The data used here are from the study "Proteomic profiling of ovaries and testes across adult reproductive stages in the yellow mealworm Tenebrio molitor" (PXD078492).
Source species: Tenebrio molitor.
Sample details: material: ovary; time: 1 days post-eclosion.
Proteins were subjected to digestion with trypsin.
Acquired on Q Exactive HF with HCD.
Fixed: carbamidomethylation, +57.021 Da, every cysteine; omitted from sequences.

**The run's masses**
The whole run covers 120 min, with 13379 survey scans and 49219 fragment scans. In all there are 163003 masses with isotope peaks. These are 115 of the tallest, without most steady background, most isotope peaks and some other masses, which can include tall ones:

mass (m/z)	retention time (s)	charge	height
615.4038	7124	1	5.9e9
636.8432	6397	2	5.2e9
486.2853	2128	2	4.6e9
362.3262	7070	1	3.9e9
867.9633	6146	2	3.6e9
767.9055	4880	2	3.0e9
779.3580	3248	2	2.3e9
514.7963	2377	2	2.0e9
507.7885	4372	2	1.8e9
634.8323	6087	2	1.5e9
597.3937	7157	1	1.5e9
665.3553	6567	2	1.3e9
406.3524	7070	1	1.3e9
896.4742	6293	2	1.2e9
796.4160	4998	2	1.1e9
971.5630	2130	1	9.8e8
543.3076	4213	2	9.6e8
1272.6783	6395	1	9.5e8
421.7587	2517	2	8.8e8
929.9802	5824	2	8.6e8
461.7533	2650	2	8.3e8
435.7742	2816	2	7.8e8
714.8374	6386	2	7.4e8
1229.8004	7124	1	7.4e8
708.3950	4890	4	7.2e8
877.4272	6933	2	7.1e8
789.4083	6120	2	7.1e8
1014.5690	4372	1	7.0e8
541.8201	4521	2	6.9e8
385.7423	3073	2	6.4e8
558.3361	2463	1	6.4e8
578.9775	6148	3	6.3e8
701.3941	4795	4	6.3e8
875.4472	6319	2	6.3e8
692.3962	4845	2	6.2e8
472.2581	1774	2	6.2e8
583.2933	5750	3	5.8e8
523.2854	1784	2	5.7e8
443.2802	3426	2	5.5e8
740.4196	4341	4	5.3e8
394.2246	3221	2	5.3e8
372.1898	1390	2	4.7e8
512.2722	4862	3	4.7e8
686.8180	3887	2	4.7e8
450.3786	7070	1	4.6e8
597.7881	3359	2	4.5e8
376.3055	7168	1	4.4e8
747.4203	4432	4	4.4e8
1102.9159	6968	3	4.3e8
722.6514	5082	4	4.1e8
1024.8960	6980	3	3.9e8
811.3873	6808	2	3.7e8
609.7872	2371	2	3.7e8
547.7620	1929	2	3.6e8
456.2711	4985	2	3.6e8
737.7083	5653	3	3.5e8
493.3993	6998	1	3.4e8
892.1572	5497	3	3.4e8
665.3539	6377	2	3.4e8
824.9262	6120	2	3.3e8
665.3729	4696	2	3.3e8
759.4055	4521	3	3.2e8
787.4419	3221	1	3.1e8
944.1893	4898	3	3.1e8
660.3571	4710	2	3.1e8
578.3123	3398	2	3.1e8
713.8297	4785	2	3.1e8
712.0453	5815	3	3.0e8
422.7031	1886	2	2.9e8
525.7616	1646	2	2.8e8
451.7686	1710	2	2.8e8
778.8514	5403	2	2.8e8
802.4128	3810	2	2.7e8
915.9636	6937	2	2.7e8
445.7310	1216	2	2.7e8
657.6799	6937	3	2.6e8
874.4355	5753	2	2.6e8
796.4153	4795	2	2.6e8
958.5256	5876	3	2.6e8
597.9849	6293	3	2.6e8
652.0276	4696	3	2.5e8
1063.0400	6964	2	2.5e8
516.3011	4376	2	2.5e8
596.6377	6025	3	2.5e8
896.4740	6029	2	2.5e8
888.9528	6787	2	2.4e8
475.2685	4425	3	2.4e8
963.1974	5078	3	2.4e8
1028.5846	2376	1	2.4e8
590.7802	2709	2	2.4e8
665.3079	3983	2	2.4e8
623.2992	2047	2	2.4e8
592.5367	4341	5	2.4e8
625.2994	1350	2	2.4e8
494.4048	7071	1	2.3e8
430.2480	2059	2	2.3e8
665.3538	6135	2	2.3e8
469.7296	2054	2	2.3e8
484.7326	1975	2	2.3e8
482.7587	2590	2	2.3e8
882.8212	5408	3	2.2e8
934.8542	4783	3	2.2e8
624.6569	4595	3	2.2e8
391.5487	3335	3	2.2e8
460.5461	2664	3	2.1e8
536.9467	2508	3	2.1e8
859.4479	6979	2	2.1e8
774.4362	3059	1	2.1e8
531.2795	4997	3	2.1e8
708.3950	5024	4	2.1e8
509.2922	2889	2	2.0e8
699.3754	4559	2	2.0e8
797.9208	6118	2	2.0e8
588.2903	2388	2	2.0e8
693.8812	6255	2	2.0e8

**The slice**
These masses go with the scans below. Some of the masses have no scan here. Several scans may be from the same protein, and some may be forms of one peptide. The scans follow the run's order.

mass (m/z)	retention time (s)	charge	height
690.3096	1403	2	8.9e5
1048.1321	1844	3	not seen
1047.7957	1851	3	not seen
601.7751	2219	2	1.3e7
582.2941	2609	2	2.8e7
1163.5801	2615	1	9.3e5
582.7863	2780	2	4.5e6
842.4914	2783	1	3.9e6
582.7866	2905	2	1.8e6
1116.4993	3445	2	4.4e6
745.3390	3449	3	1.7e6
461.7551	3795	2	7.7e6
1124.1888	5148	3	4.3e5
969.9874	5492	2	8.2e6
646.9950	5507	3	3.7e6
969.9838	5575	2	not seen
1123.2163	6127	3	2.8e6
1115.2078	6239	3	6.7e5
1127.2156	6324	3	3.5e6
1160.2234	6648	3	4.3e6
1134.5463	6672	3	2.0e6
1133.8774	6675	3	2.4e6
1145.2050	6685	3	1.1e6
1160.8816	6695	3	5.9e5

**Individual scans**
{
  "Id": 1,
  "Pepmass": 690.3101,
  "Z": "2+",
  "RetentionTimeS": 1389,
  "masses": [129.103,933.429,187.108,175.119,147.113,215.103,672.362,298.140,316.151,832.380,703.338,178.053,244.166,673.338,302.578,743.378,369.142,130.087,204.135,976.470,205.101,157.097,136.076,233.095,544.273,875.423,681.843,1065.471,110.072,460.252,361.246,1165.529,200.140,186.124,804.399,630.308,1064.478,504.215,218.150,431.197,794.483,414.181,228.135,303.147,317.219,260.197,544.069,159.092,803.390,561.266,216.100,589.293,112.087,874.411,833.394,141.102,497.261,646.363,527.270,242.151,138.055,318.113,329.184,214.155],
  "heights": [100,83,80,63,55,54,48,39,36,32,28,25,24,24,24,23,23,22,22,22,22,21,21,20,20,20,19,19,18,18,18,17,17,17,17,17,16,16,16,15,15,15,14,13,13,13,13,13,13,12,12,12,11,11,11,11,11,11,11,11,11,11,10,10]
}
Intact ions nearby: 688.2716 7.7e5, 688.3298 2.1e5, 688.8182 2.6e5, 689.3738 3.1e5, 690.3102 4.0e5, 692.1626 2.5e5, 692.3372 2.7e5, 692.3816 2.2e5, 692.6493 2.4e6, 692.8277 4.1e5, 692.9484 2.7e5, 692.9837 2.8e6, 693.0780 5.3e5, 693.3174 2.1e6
Assignments: y1 (147.113); y2 (218.150); y4 (460.252); y5 (589.293); y6 (703.338); y7 (832.380); y8 (933.429); y9 (1064.478); y10 (1165.529); b2 (215.103); b3 (316.151); y1-H2O (129.103); y1-NH3 (130.087); y2-H2O (200.140); y3-NH3 (329.184); b3-H2O (298.140); a2 (187.108)
Peptide matches:
  DVTMTENENQAK: 99%

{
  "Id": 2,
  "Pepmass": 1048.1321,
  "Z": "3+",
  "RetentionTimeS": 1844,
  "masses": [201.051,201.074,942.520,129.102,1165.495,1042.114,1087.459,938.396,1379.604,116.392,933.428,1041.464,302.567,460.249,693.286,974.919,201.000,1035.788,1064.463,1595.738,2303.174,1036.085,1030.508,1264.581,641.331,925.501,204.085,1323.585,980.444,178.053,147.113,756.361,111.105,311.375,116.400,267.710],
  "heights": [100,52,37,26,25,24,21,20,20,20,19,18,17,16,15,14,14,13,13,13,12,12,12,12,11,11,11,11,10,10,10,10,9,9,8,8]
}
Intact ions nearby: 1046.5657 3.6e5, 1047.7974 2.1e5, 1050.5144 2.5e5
Assignments: y1 (147.113); y4 (460.249); y8 (933.428); y9 (1064.463); y11 (1264.581); y12 (1379.604); b7 (641.331); b8 (756.361); b11 (1087.459); b18 2+ (938.396); y1-H2O (129.102); y17-NH3 2+ (974.919)
Peptide matches:
  KGAQNAADESDSQNESKDVTMTENENQAK at M+3: 90%

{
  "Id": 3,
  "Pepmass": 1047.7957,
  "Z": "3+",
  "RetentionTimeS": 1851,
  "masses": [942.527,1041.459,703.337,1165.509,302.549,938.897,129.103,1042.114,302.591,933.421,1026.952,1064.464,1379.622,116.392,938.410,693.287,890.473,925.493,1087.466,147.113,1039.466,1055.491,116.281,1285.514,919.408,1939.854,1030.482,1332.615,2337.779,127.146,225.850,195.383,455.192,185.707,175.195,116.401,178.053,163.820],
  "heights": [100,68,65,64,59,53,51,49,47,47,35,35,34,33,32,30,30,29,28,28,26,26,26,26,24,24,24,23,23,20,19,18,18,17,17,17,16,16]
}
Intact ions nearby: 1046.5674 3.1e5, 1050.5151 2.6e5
Assignments: y1 (147.113); y6 (703.337); y8 (933.421); y9 (1064.464); y10 (1165.509); y12 (1379.622); y16 2+ (919.408); y18 2+ (1026.952); b11 (1087.466); b18 2+ (938.410); y1-H2O (129.103); b13-NH3 (1285.514); parent-NH3 3+ (1041.459)
Peptide matches:
  KGAQNAADESDSQNESKDVTMTENENQAK at M+2: 85%
  something unlisted: 15%

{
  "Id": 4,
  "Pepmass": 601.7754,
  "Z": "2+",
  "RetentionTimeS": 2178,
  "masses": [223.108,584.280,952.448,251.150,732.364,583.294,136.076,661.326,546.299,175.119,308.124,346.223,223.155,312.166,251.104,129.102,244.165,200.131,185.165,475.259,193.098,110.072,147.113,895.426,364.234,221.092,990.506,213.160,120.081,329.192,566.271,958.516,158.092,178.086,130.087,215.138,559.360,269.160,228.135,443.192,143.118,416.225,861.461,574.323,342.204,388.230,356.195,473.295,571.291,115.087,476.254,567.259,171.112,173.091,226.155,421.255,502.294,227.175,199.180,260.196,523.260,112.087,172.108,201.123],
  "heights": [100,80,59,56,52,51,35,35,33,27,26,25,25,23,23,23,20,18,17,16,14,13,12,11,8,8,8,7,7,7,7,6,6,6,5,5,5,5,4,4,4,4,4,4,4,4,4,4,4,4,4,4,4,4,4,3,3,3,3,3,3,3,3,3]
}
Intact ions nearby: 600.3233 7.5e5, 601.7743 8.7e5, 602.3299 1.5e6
Assignments: y1 (175.119); y4 (388.230); y5 (475.259); y6 (546.299); y7 (661.326); y8 (732.364); y9 (895.426); y10 (952.448); b2 (251.104); b3 (308.124); y1-NH3 (158.092); a2 (223.108); YG-CO internal (193.098); YG internal (221.092); R-NH3 immonium (112.087); Y immonium (136.076)
Peptide matches:
  SYGYADASAAAR: 99%

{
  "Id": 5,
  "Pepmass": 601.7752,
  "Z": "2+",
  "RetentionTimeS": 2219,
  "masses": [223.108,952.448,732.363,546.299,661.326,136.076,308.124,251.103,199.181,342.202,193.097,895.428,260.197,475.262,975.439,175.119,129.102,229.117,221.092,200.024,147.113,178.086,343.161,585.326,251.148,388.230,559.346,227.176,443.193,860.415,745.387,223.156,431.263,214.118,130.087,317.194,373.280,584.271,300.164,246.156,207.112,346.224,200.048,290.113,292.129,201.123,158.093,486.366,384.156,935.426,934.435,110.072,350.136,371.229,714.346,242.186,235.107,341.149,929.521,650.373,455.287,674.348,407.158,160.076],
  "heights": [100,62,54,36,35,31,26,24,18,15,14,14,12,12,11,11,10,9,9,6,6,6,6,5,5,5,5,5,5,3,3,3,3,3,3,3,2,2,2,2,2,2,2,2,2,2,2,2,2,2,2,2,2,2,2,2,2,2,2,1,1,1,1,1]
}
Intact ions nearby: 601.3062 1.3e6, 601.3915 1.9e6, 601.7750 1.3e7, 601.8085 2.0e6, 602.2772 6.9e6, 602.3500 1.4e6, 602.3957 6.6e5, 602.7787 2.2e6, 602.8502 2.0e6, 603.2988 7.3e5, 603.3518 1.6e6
The same precursor as scan 4. Recurring here: scan 4's y1, y4, y5, y6, y7, y8, y9 and y10.
Assignments: y1 (175.119); y2 (246.156); y3 (317.194); y4 (388.230); y5 (475.262); y6 (546.299); y7 (661.326); y8 (732.363); y9 (895.428); y10 (952.448); b2 (251.103); b3 (308.124); y1-NH3 (158.093); y3-NH3 (300.164); y8-H2O (714.346); y10-H2O (934.435); y10-NH3 (935.426); b3-H2O (290.113); a2 (223.108); YG-CO internal (193.097); YA-CO internal (207.112); AAA internal (214.118); YG internal (221.092); YA internal (235.107); GYA internal (292.129); YAD internal (350.136); YGY internal (384.156); GYAD internal (407.158); Y immonium (136.076)
Peptide matches:
  SYGYADASAAAR: 99%

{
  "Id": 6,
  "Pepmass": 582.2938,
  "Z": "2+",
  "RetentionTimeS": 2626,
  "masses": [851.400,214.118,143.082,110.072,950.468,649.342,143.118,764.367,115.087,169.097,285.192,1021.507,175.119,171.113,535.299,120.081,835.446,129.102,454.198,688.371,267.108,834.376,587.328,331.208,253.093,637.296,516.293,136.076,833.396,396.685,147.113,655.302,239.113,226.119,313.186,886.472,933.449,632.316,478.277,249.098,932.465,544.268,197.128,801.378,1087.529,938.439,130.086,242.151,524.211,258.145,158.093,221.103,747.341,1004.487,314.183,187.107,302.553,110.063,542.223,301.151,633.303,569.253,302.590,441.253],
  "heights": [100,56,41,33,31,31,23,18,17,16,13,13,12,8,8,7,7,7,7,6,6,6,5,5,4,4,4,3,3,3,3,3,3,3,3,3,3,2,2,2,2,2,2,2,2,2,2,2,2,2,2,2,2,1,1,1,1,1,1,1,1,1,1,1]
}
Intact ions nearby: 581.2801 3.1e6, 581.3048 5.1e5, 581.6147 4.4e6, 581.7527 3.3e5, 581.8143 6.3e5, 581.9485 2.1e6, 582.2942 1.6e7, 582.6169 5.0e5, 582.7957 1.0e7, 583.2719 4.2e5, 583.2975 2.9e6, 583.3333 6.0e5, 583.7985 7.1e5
Assignments: y1 (175.119); y3 (331.208); y4 (478.277); y5 (535.299); y6 (649.342); y7 (764.367); y8 (851.400); y9 (950.468); y10 (1021.507); b2 (143.082); b3 (214.118); b4 (313.186); y1-NH3 (158.093); y3-NH3 (314.183); y6-NH3 (632.316); y7-NH3 (747.341); y8-H2O (833.396); y8-NH3 (834.376); y9-H2O (932.465); y9-NH3 (933.449); y10-NH3 (1004.487); a2 (115.087); a4 (285.192); AV-CO internal (143.118); VS-H2O internal (169.097); AV internal (171.113); VS internal (187.107); AAV internal (242.151); AVS internal (258.145); F immonium (120.081)
Peptide matches:
  AAAVSDNGFGVR: 99%
Likely also present: HETSSIHDFTAGVANR [z=3] - b2 (267.108); b5 (542.223); y6 (587.328); b6 (655.302); y7 (688.371); y8 (835.446); y10 (1087.529)

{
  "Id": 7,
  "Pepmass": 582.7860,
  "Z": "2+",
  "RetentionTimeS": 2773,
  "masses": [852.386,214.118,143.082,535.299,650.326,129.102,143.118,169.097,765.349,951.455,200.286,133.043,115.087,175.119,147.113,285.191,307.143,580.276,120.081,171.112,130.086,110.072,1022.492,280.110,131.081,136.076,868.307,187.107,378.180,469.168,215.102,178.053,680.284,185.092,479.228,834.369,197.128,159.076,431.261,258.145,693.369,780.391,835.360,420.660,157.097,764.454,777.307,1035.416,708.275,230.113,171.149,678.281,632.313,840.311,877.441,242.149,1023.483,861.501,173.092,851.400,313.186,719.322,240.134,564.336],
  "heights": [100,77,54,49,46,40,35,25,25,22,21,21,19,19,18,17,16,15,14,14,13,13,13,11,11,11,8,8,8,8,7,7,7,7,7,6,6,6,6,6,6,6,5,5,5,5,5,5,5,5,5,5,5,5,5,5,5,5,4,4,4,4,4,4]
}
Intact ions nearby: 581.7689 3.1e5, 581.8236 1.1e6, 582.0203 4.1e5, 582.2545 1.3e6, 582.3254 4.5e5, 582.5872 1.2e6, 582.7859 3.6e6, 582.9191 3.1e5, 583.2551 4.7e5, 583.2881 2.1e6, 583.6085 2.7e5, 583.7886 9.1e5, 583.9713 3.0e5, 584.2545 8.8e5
Against scan 6, the neutral mass is about 0.98 Da heavier. Recurring here: that scan's b2, b3, b4, y1 and y5. Shifted by that mass: that scan's y6 to 650.326, y7 to 765.349, y8 to 852.386, y9 to 951.455, y10 to 1022.492.
Assignments: y1 (175.119); y5 (535.299); y6 (650.326); y7 (765.349); y8 (852.386); y9 (951.455); y10 (1022.492); b2 (143.082); b3 (214.118); b4 (313.186); b9 (834.369); y8-NH3 (835.360); a2 (115.087); a4 (285.191); GV-CO internal (129.102); AV-CO internal (143.118); GV internal (157.097); VS-H2O internal (169.097); AV internal (171.112); VS internal (187.107); AVS-H2O internal (240.134); AAV internal (242.149); AVS internal (258.145); F immonium (120.081)
Peptide matches:
  AAAVSDN[Deamidated]GFGVR: 99%

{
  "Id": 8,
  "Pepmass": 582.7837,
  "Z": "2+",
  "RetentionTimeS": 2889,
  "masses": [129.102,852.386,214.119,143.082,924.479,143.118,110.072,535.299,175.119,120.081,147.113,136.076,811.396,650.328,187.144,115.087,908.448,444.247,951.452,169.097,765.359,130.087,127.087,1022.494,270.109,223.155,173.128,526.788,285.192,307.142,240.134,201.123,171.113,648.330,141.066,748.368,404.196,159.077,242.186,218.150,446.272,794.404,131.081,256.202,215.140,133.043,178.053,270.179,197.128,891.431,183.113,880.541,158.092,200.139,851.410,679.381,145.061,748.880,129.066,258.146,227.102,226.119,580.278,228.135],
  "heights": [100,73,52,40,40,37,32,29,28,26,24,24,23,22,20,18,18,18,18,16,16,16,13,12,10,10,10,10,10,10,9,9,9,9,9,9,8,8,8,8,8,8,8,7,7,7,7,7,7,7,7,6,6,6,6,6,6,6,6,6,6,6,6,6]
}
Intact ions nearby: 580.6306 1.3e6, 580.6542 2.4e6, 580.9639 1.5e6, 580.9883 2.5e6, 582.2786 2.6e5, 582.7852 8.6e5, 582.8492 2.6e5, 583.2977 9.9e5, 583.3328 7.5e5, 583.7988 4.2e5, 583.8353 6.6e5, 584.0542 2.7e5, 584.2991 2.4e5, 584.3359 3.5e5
Same precursor as scan 7, but 2 min later. The peaks in common include scan 7's b3, y1, y5, y6, y7, y8, y9 and y10.
Assignments: y1 (175.119); y5 (535.299); y6 (650.328); y7 (765.359); y8 (852.386); y9 (951.452); y10 (1022.494); b2 (143.082); b3 (214.119); y1-NH3 (158.092); a2 (115.087); AVS-H2O internal (240.134); AVS internal (258.146); F immonium (120.081)
Peptide matches:
  AAAVSDN[Deamidated]GFGVR: 99%

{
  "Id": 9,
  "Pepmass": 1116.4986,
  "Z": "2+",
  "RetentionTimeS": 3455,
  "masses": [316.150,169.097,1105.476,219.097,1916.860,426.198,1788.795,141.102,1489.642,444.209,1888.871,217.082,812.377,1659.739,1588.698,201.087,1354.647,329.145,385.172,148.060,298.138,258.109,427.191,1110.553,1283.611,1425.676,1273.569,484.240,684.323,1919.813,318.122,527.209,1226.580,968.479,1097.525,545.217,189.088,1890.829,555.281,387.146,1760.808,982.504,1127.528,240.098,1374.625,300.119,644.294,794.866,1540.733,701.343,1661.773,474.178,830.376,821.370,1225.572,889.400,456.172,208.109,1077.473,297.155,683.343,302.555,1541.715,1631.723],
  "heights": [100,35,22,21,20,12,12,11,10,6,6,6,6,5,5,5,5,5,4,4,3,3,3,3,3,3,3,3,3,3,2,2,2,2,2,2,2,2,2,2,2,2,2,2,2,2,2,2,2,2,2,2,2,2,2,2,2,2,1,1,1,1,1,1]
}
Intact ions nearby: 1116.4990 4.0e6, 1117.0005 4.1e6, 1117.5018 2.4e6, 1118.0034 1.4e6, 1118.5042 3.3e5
Assignments: y1 (148.060); y2 (219.097); y3 (316.150); y4 (444.209); y6 (644.294); y11 (1127.528); y12 (1283.611); y13 (1354.647); y14 (1425.676); y15 (1540.733); b2 (217.082); b11 (1105.476); b13 (1273.569); b14 (1374.625); b15 (1489.642); b16 (1588.698); b16 2+ (794.866); b17 (1659.739); b17 2+ (830.376); b18 (1788.795); b19 (1916.860); y2-H2O (201.087); y3-H2O (298.138); y4-H2O (426.198); b3-H2O (300.119); b4-H2O (387.146); b5-H2O (474.178); b6-H2O (545.217); b17-H2O 2+ (821.370); a2 (189.088); PA-CO internal (141.102); PA internal (169.097); EQ-H2O internal (240.098); EQ internal (258.109); QPA internal (297.155); AEQ internal (329.145); PATD internal (385.172); PATDV internal (484.240); PATDVA internal (555.281)
Peptide matches:
  SETSSAEDAARPATDVAEQPAE: 99%

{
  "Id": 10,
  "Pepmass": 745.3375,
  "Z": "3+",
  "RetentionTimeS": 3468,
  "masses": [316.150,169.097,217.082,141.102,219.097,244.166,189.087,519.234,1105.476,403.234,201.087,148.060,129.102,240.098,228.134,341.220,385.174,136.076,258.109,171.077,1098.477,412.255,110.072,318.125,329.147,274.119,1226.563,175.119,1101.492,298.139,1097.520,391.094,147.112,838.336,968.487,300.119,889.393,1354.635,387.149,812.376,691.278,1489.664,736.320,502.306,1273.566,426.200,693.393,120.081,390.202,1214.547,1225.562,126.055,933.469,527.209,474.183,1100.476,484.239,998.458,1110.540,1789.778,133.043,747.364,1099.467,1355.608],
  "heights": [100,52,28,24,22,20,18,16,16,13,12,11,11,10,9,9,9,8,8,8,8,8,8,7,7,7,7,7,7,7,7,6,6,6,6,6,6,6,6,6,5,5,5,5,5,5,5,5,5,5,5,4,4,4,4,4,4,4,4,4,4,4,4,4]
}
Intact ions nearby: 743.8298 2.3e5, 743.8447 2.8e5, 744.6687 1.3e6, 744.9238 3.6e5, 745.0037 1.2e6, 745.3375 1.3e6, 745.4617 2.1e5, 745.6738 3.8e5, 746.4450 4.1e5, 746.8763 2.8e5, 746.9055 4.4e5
Assignments: y1 (148.060); y2 (219.097); y3 (316.150); b2 (217.082); b11 (1105.476); b13 (1273.566); y2-H2O (201.087); y3-H2O (298.139); y4-H2O (426.200); b3-H2O (300.119); b4-H2O (387.149); b5-H2O (474.183); b15-H2O 2+ (736.320); a2 (189.087); PA-CO internal (141.102); PA internal (169.097); EQ-H2O internal (240.098); EQ internal (258.109); AEQ internal (329.147); PATD internal (385.174); PATDV internal (484.239)
Peptide matches:
  SETSSAEDAARPATDVAEQPAE at M+2: 90%

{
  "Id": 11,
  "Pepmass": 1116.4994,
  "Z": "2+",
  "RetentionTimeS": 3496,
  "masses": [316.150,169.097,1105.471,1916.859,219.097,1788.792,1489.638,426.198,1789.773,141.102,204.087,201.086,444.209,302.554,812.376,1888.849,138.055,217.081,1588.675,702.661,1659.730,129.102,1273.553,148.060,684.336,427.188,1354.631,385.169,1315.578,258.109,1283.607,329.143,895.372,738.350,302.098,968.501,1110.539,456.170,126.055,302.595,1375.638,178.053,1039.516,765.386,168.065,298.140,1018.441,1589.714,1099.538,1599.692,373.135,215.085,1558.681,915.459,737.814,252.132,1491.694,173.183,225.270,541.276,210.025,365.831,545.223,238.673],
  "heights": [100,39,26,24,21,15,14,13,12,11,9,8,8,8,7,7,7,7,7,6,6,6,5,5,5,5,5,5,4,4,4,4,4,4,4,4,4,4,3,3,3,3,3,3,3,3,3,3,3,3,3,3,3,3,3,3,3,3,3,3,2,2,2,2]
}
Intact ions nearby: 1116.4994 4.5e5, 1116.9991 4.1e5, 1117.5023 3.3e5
Same precursor as scan 9. The peaks in common include that scan's b17, b18, b19, y1, y2, y3, y4 and y12.
Assignments: y1 (148.060); y2 (219.097); y3 (316.150); y4 (444.209); y12 (1283.607); b2 (217.081); b11 (1105.471); b13 (1273.553); b15 (1489.638); b17 (1659.730); b18 (1788.792); b19 (1916.859); y2-H2O (201.086); y3-H2O (298.140); y4-H2O (426.198); b6-H2O (545.223); a19 (1888.849); PA-CO internal (141.102); PA internal (169.097); EQ internal (258.109); AEQ internal (329.143); PATD internal (385.169)
Peptide matches:
  SETSSAEDAARPATDVAEQPAE: 90%

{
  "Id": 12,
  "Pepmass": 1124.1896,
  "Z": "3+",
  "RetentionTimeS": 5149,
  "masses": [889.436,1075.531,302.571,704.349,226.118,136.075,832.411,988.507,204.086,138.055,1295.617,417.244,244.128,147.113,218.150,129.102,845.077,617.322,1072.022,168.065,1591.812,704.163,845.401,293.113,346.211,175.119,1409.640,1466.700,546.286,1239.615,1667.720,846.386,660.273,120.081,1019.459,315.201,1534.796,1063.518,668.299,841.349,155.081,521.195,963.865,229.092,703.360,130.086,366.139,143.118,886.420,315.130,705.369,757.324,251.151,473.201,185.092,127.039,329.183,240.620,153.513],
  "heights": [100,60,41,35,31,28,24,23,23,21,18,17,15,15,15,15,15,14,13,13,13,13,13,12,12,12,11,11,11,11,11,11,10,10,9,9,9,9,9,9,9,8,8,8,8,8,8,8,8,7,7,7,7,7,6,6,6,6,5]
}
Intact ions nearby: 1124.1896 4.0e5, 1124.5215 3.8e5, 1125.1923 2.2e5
Assignments: y1 (147.113); y2 (218.150); y3 (346.211); y4 (417.244); y5 (546.286); y6 (617.322); y7 (704.349); y9 (832.411); y10 (889.436); y11 (988.507); y12 (1075.531); y14 (1295.617); y15 (1409.640); y16 (1466.700); b3 (244.128); b11 (1019.459); y1-H2O (129.102); y1-NH3 (130.086); y3-NH3 (329.183); b2-H2O (155.081); b3-H2O (226.118); GGN internal (229.092); F immonium (120.081); Y immonium (136.075)
Peptide matches:
  ATAVSDNGFGVGGGNTQGINSGNGYSVGGASAEAQAK: 90%

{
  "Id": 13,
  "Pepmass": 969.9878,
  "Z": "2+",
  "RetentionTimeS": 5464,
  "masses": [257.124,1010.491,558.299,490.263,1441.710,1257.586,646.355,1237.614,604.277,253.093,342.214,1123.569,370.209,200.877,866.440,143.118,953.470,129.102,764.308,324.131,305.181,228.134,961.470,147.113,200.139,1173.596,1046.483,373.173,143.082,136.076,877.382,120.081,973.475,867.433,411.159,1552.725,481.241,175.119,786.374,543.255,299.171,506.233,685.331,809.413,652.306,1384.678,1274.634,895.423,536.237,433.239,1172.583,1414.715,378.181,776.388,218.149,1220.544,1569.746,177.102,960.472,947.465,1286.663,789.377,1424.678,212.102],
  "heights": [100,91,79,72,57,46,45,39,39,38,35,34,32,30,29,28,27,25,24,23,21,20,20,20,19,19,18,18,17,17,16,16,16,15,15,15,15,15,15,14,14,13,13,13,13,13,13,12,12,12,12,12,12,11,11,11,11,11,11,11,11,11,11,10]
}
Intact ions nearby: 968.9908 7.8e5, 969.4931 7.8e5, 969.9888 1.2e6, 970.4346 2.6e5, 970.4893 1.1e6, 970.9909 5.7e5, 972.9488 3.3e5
Assignments: y1 (147.113); y2 (218.149); y3 (305.181); y5 (433.239); y6 (490.263); y8 (646.355); y9 (809.413); y10 (866.440); y11 (953.470); y12 (1010.491); y13 (1123.569); y14 (1237.614); y15 (1384.678); y16 (1441.710); y17 (1569.746); b2 (143.082); b3 (257.124); b4 (370.209); y1-H2O (129.102); y2-H2O (200.139); y16-NH3 (1424.678); y17-NH3 (1552.725); y17-H2O 2+ (776.388); b5-NH3 (481.241); b7-NH3 (685.331); a4 (342.214); parent-NH3 2+ (961.470); NL internal (228.134); ANL internal (299.171); F immonium (120.081); Y immonium (136.076)
Peptide matches:
  AANLQGFNLGSGYGVGGASAK: 99%

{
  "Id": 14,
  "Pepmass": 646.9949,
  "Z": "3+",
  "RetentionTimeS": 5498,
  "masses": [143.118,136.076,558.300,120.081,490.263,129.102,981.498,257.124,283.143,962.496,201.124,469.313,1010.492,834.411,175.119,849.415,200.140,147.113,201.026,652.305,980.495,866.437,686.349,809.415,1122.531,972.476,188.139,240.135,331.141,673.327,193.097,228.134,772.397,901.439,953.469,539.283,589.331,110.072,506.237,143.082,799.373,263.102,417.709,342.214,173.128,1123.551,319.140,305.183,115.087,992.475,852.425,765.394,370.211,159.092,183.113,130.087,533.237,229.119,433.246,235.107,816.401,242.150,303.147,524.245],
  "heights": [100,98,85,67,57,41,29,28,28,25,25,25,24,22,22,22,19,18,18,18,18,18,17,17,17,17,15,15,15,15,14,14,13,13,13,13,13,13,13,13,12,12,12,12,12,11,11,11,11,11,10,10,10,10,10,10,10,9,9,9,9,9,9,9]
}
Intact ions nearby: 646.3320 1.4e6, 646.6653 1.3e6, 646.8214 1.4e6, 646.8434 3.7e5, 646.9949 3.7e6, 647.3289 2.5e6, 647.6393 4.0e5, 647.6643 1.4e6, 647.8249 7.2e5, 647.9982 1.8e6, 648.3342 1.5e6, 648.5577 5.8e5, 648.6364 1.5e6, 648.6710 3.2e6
The same neutral mass as scan 13, in a different charge state. The peaks in common include scan 13's y1, y3, y5, y6, y9, y10, y11 and y12.
Assignments: y1 (147.113); y3 (305.183); y5 (433.246); y6 (490.263); y7 (589.331); y9 (809.415); y10 (866.437); y11 (953.469); y12 (1010.492); b2 (143.082); b3 (257.124); b4 (370.211); b8 (816.401); y1-H2O (129.102); y1-NH3 (130.087); y2-H2O (200.140); y2-NH3 (201.124); y10-NH3 (849.415); y12-H2O (992.475); b8-NH3 (799.373); a2 (115.087); a4 (342.214); GFN internal (319.140); F immonium (120.081); Y immonium (136.076)
Peptide matches:
  AANLQGFNLGSGYGVGGASAK: 99%

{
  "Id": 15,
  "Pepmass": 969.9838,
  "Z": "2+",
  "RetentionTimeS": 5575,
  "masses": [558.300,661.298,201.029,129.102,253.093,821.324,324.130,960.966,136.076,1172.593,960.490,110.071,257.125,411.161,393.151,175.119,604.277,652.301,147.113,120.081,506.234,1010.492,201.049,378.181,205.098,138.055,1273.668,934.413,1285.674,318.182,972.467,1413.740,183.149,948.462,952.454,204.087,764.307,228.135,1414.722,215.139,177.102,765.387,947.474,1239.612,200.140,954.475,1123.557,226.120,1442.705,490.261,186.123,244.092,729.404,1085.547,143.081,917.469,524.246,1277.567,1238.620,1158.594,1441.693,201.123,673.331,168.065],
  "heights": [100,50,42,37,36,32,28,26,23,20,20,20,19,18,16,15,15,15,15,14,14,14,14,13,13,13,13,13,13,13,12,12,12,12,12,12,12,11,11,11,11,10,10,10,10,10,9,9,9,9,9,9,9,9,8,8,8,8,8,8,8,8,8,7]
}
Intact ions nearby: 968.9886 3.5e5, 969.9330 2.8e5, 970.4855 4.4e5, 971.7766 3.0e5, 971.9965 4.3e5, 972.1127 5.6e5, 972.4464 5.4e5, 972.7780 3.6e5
Same precursor as scan 13, but 2 min later. Shared peaks include scan 13's b2, b3, y1, y6, y12, y13 and y16.
Assignments: y1 (147.113); y6 (490.261); y12 (1010.492); y13 (1123.557); y16 (1441.693); b2 (143.081); b3 (257.125); y1-H2O (129.102); y2-H2O (200.140); y2-NH3 (201.123); parent-H2O 2+ (960.966); F immonium (120.081); Y immonium (136.076); y16 13C (1442.705)
Peptide matches:
  AANLQGFNLGSGYGVGGASAK: 90%
Likely also present: DHASIQLSIAEVDPQTGR [z=2] - y1 (175.119); b2 (253.093); b3 (324.130); b4 (411.161); b5 (524.246); y5 (558.300); b6 (652.301); b7 (765.387); y9 (972.467); y11 (1172.593); y12 (1285.674); y13 (1413.740)

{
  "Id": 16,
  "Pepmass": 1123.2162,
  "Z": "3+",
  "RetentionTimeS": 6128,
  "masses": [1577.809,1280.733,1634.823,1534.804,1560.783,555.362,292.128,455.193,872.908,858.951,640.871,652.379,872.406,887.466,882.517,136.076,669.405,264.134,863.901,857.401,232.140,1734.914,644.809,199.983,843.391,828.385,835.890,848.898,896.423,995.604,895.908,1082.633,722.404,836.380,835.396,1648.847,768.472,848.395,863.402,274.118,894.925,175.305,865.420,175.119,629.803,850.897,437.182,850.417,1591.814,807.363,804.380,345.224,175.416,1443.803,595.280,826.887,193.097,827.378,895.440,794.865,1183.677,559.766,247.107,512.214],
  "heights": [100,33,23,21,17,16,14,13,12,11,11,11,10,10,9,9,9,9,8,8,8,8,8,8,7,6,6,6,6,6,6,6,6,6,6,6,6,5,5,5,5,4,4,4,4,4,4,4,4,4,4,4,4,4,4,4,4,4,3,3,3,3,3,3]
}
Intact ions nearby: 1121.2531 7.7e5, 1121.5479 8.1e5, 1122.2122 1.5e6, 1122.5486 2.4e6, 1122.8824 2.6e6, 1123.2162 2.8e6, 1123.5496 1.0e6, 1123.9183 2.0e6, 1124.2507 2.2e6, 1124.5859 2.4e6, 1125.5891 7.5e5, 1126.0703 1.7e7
Assignments: no ion series assigned
Peptide matches: no confident match

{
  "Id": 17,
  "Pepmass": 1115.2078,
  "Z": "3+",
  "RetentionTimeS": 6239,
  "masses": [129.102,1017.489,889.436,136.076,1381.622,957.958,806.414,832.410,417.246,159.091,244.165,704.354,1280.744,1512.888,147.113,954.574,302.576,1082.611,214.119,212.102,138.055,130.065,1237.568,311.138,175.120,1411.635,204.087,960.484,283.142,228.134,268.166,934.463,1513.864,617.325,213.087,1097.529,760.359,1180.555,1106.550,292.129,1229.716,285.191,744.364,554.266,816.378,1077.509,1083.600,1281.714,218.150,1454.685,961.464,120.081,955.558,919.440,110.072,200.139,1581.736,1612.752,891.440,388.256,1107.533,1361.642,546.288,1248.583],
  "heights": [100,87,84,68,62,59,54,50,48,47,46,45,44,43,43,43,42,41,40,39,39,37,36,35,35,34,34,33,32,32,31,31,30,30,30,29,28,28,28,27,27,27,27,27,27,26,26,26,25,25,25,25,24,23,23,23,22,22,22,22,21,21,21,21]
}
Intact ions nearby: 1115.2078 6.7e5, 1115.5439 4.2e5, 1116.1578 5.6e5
Assignments: y1 (147.113); y2 (218.150); y4 (417.246); y5 (546.288); y6 (617.325); y7 (704.354); y9 (832.410); y10 (919.440); y12 (1077.509); y16 (1411.635); y20 2+ (891.440); y1-H2O (129.102); y2-H2O (200.139); y32-H2O 2+ (1454.685); b3-H2O (212.102); GVG internal (214.119); LGG internal (228.134); F immonium (120.081); Y immonium (136.076)
Peptide matches:
  ASAVSNNGFGVGGSNLQGLSLGGGYGTSGASAEAQAK at M+2: 85%
  something unlisted: 15%

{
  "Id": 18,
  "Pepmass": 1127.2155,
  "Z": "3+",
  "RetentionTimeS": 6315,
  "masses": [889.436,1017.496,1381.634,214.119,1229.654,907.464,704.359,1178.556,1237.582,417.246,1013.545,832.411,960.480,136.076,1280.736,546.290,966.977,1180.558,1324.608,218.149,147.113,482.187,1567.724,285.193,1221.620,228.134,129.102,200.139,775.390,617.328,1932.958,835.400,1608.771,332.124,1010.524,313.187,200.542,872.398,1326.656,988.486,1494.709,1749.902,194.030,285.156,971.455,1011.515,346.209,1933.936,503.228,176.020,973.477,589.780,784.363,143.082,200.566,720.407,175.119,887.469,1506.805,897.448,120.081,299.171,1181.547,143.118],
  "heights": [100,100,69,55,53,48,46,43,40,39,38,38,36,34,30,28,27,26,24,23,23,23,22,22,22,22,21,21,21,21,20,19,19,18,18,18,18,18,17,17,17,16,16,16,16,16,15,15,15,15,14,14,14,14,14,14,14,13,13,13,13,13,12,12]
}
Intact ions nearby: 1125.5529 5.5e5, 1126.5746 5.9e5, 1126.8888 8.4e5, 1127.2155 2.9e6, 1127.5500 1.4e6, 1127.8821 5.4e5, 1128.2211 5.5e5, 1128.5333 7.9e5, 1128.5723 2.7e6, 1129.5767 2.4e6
Assignments: y1 (147.113); y2 (218.149); y3 (346.209); y4 (417.246); y5 (546.290); y6 (617.328); y7 (704.359); y8 (775.390); y10 (889.436); y11 (960.480); y12 (1017.496); y13 (1180.558); y14 (1237.582); y15 (1324.608); y16 (1381.634); y17 (1494.709); y18 (1608.771); b2 (143.082); b3 (214.119); b4 (313.187); b11 (988.486); y1-H2O (129.102); y2-H2O (200.139); b10-NH3 (872.398); b11-NH3 (971.455); a4 (285.193); NL internal (228.134); GLN internal (285.156); ANL internal (299.171); F immonium (120.081); Y immonium (136.076)
Peptide matches:
  AAAVSNNGFGVGEANLQGLNLGSGYGAGGASAEAQAK at M+1: 95%

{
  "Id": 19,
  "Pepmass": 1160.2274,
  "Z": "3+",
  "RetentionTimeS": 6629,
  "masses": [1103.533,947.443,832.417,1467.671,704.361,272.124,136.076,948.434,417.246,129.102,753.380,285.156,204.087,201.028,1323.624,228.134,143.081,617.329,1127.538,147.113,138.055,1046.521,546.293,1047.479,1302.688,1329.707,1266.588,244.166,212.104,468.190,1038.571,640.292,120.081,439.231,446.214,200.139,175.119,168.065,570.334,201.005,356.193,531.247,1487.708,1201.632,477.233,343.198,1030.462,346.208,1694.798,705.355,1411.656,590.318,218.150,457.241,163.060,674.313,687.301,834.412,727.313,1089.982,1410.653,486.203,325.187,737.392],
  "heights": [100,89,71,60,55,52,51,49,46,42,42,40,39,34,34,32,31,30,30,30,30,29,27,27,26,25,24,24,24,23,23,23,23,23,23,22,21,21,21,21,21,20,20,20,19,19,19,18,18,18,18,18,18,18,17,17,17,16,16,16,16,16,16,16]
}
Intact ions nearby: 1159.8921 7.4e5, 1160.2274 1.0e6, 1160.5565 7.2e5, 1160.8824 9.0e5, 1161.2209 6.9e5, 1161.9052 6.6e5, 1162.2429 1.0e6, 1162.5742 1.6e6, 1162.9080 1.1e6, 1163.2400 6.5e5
Assignments: y1 (147.113); y2 (218.150); y3 (346.208); y4 (417.246); y5 (546.293); y6 (617.329); y7 (704.361); y9 (832.417); y10 (947.443); y11 (1046.521); y12 (1103.533); y13 (1266.588); y14 (1323.624); y15 (1410.653); y16 (1467.671); y18 (1694.798); b2 (143.081); b3 (272.124); b7 (687.301); b11 (1047.479); y1-H2O (129.102); y2-H2O (200.139); PN internal (212.104); NL internal (228.134); GLN internal (285.156); PNL internal (325.187); NLQ internal (356.193); F immonium (120.081); Y immonium (136.076); y15 13C (1411.656)
Peptide matches:
  AAEVSDNGFGVGGPNLQGLNLGSGYGVDGASAEAQAK at M+1: 95%

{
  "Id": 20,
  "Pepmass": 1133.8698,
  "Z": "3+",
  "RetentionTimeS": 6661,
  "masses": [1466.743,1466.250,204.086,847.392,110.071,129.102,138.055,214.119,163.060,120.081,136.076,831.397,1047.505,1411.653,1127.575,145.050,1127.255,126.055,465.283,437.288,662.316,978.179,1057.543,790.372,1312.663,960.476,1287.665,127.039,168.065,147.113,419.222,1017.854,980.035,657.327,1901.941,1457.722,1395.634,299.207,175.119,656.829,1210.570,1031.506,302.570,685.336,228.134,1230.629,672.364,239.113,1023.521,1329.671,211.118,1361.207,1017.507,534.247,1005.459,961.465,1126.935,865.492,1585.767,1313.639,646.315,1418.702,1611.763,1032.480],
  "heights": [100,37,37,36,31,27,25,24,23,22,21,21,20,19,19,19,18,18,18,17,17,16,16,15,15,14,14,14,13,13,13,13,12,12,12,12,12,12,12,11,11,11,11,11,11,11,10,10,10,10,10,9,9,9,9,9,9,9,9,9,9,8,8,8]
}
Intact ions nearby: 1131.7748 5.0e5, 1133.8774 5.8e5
Assignments: y1 (147.113); y4 (419.222); y5 (534.247); y7 (662.316); y9 (790.372); y10 (847.392); y11 (960.476); y12 (1047.505); y13 (1210.570); y16 (1411.653); y18 (1611.763); b3 (214.119); b11 (1005.459); y1-H2O (129.102); LGG internal (228.134); F immonium (120.081); Y immonium (136.076)
Peptide matches:
  AAAISDNSFGAGEAN[Deamidated]LQGLSLGSGYSLGGAGADGQSK: 65%
  AAAISDNSFGAGEANLQ[Deamidated]GLSLGSGYSLGGAGADGQSK: 15%
  AAAISDN[Deamidated]SFGAGEANLQGLSLGSGYSLGGAGADGQSK: 5%
  something unlisted: 15%

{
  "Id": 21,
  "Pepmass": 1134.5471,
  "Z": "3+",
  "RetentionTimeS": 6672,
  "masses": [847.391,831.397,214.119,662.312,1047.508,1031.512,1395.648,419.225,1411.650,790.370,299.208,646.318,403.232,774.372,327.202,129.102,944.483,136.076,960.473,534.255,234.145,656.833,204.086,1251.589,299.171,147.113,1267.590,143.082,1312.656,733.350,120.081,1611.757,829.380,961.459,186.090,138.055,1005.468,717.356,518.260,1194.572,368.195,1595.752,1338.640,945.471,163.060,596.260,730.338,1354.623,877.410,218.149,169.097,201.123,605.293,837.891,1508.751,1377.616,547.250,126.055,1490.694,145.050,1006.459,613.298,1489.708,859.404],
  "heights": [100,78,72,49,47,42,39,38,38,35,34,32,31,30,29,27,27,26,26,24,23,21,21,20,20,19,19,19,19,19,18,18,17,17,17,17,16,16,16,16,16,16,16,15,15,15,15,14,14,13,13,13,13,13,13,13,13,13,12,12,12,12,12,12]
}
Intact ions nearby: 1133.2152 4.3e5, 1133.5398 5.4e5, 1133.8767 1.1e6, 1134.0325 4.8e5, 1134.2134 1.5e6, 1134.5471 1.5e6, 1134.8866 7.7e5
Assignments: y1 (147.113); y2 (234.145); y4 (419.225); y5 (534.255); y6 (605.293); y7 (662.312); y8 (733.350); y9 (790.370); y10 (847.391); y11 (960.473); y12 (1047.508); y14 (1267.590); y15 (1354.623); y16 (1411.650); y18 (1611.757); b2 (143.082); b3 (214.119); b4 (327.202); b8 (730.338); b9 (877.410); b11 (1005.468); b16 (1489.708); y1-H2O (129.102); y10-H2O (829.380); b9-H2O (859.404); a4 (299.208); AN internal (186.090); IS internal (201.123); ANL internal (299.171); F immonium (120.081); Y immonium (136.076)
Peptide matches:
  AAAISDNSFGAGEANLQGLSLGSGYSLGGAGADGQSK at M+3: 99%

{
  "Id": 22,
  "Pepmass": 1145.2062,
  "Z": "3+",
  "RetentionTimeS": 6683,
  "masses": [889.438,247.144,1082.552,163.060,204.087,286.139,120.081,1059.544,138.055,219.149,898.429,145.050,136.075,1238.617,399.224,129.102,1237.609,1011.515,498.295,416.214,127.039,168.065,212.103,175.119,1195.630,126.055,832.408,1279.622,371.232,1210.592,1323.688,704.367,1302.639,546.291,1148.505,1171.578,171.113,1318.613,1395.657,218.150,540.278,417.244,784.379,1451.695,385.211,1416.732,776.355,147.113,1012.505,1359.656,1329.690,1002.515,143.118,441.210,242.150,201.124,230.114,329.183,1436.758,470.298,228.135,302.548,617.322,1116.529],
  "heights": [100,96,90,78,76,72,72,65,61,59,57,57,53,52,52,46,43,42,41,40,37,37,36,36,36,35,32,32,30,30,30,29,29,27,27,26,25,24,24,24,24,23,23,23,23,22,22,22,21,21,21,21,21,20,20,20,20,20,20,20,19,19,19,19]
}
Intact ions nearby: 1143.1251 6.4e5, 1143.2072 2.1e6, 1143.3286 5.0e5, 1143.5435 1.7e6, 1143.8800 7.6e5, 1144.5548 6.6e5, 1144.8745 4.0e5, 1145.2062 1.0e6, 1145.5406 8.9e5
Assignments: y1 (147.113); y2 (218.150); y4 (417.244); y5 (546.291); y6 (617.322); y7 (704.367); y9 (832.408); y10 (889.438); y11 (1002.515); y12 (1059.544); y14 (1279.622); y16 (1451.695); b3 (230.114); b4 (329.183); b5 (416.214); y1-H2O (129.102); y2-NH3 (201.124); b3-H2O (212.103); GIG internal (228.135); F immonium (120.081); Y immonium (136.075)
Peptide matches:
  ASAVSDNSFGIGGANLQGFTSGN[Deamidated]GYGLGGASAEAQAK at M+1: 80%
  ASAVSDN[Deamidated]SFGIGGANLQGFTSGNGYGLGGASAEAQAK at M+1: 5%
  something unlisted: 15%

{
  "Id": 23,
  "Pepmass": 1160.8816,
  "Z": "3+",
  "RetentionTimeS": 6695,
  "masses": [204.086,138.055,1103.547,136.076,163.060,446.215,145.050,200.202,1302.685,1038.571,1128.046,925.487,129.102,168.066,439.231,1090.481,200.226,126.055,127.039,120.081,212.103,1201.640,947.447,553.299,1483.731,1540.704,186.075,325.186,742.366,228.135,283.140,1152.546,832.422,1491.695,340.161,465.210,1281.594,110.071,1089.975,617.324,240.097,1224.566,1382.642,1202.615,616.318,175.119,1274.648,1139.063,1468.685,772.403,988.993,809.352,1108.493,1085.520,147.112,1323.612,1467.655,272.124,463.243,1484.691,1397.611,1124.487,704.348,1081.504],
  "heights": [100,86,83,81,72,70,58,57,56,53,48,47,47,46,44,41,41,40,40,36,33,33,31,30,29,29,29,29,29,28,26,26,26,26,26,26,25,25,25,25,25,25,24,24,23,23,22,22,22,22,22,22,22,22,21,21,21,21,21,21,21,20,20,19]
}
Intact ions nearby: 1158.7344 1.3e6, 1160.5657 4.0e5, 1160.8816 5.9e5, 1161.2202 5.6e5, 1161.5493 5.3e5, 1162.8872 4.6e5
Assignments: y1 (147.112); y6 (617.324); y7 (704.348); y9 (832.422); y10 (947.447); y12 (1103.547); y14 (1323.612); y16 (1467.655); b3 (272.124); y1-H2O (129.102); y12-H2O (1085.520); b16-H2O (1468.685); F immonium (120.081); Y immonium (136.076)
Peptide matches:
  AAEVSDN[Deamidated]GFGVGGPNLQGLNLGSGYGVDGASAEAQAK at M+2: 60%
  AAEVSDNGFGVGGPNLQGLN[Deamidated]LGSGYGVDGASAEAQAK at M+2: 15%
  AAEVSDNGFGVGGPN[Deamidated]LQGLNLGSGYGVDGASAEAQAK at M+2: 10%
  something unlisted: 15%

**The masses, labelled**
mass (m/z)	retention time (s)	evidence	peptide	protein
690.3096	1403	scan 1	DVTMTENENQAK	Actin interacting protein 3-like C-terminal domain-containing protein (A0A8J6HJN3)
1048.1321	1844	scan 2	KGAQNAADESDSQNESKDVTMTENENQAK at M+3	Actin interacting protein 3-like C-terminal domain-containing protein (A0A8J6HJN3)
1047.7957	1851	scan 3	KGAQNAADESDSQNESKDVTMTENENQAK at M+2	Actin interacting protein 3-like C-terminal domain-containing protein (A0A8J6HJN3)
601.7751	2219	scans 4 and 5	SYGYADASAAAR	Fibroin heavy chain-like (A0A8J6LG41)
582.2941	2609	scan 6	AAAVSDNGFGVR	Fibroin heavy chain-like (A0A8J6LG41)
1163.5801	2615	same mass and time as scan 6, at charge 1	AAAVSDNGFGVR	Fibroin heavy chain-like (A0A8J6LG41)
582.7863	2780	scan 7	AAAVSDN[Deamidated]GFGVR	Fibroin heavy chain-like (A0A8J6LG41)
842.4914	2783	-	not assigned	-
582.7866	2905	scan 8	AAAVSDN[Deamidated]GFGVR	Fibroin heavy chain-like (A0A8J6LG41)
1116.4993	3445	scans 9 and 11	SETSSAEDAARPATDVAEQPAE	Actin interacting protein 3-like C-terminal domain-containing protein (A0A8J6HJN3)
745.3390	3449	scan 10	SETSSAEDAARPATDVAEQPAE at M+2	Actin interacting protein 3-like C-terminal domain-containing protein (A0A8J6HJN3)
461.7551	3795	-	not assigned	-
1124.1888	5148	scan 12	ATAVSDNGFGVGGGNTQGINSGNGYSVGGASAEAQAK	Fibroin heavy chain-like (A0A8J6LG41)
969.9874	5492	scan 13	AANLQGFNLGSGYGVGGASAK	Fibroin heavy chain-like (A0A8J6LG41)
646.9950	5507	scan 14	AANLQGFNLGSGYGVGGASAK	Fibroin heavy chain-like (A0A8J6LG41)
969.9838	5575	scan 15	AANLQGFNLGSGYGVGGASAK	Fibroin heavy chain-like (A0A8J6LG41)
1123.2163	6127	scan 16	not assigned	-
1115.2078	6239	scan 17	ASAVSNNGFGVGGSNLQGLSLGGGYGTSGASAEAQAK at M+2	Fibroin heavy chain-like (A0A8J6LG41)
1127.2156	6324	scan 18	AAAVSNNGFGVGEANLQGLNLGSGYGAGGASAEAQAK at M+1	Fibroin heavy chain-like (A0A8J6LG41)
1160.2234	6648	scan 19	AAEVSDNGFGVGGPNLQGLNLGSGYGVDGASAEAQAK at M+1	Fibroin heavy chain-like (A0A8J6LG41)
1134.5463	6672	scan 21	AAAISDNSFGAGEANLQGLSLGSGYSLGGAGADGQSK at M+3	Fibroin heavy chain-like (A0A8J6LG41)
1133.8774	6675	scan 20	AAAISDNSFGAGEAN[Deamidated]LQGLSLGSGYSLGGAGADGQSK (uncertain)	Fibroin heavy chain-like (A0A8J6LG41)
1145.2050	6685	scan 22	ASAVSDNSFGIGGANLQGFTSGN[Deamidated]GYGLGGASAEAQAK at M+1 (uncertain)	Fibroin heavy chain-like (A0A8J6LG41)
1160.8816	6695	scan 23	AAEVSDN[Deamidated]GFGVGGPNLQGLNLGSGYGVDGASAEAQAK at M+2 (uncertain)	Fibroin heavy chain-like (A0A8J6LG41)

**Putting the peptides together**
- Scans 1, 2, 3, 9, 10 and 11: 3 peptides of Actin interacting protein 3-like C-terminal domain-containing protein (GEV33_006913, A0A8J6HJN3). These scans cover residues 979-1007 and 1066-1087 of its 1087 residues.
- Scans 4, 5, 6, 7, 8, 12, 13, 14, 15, 17, 18, 19, 20, 21, 22 and 23: 9 peptides of Fibroin heavy chain-like (GEV33_004726, A0A8J6LG41). These scans cover residues 108-119, 635-778 and 783-893 of its 1236 residues.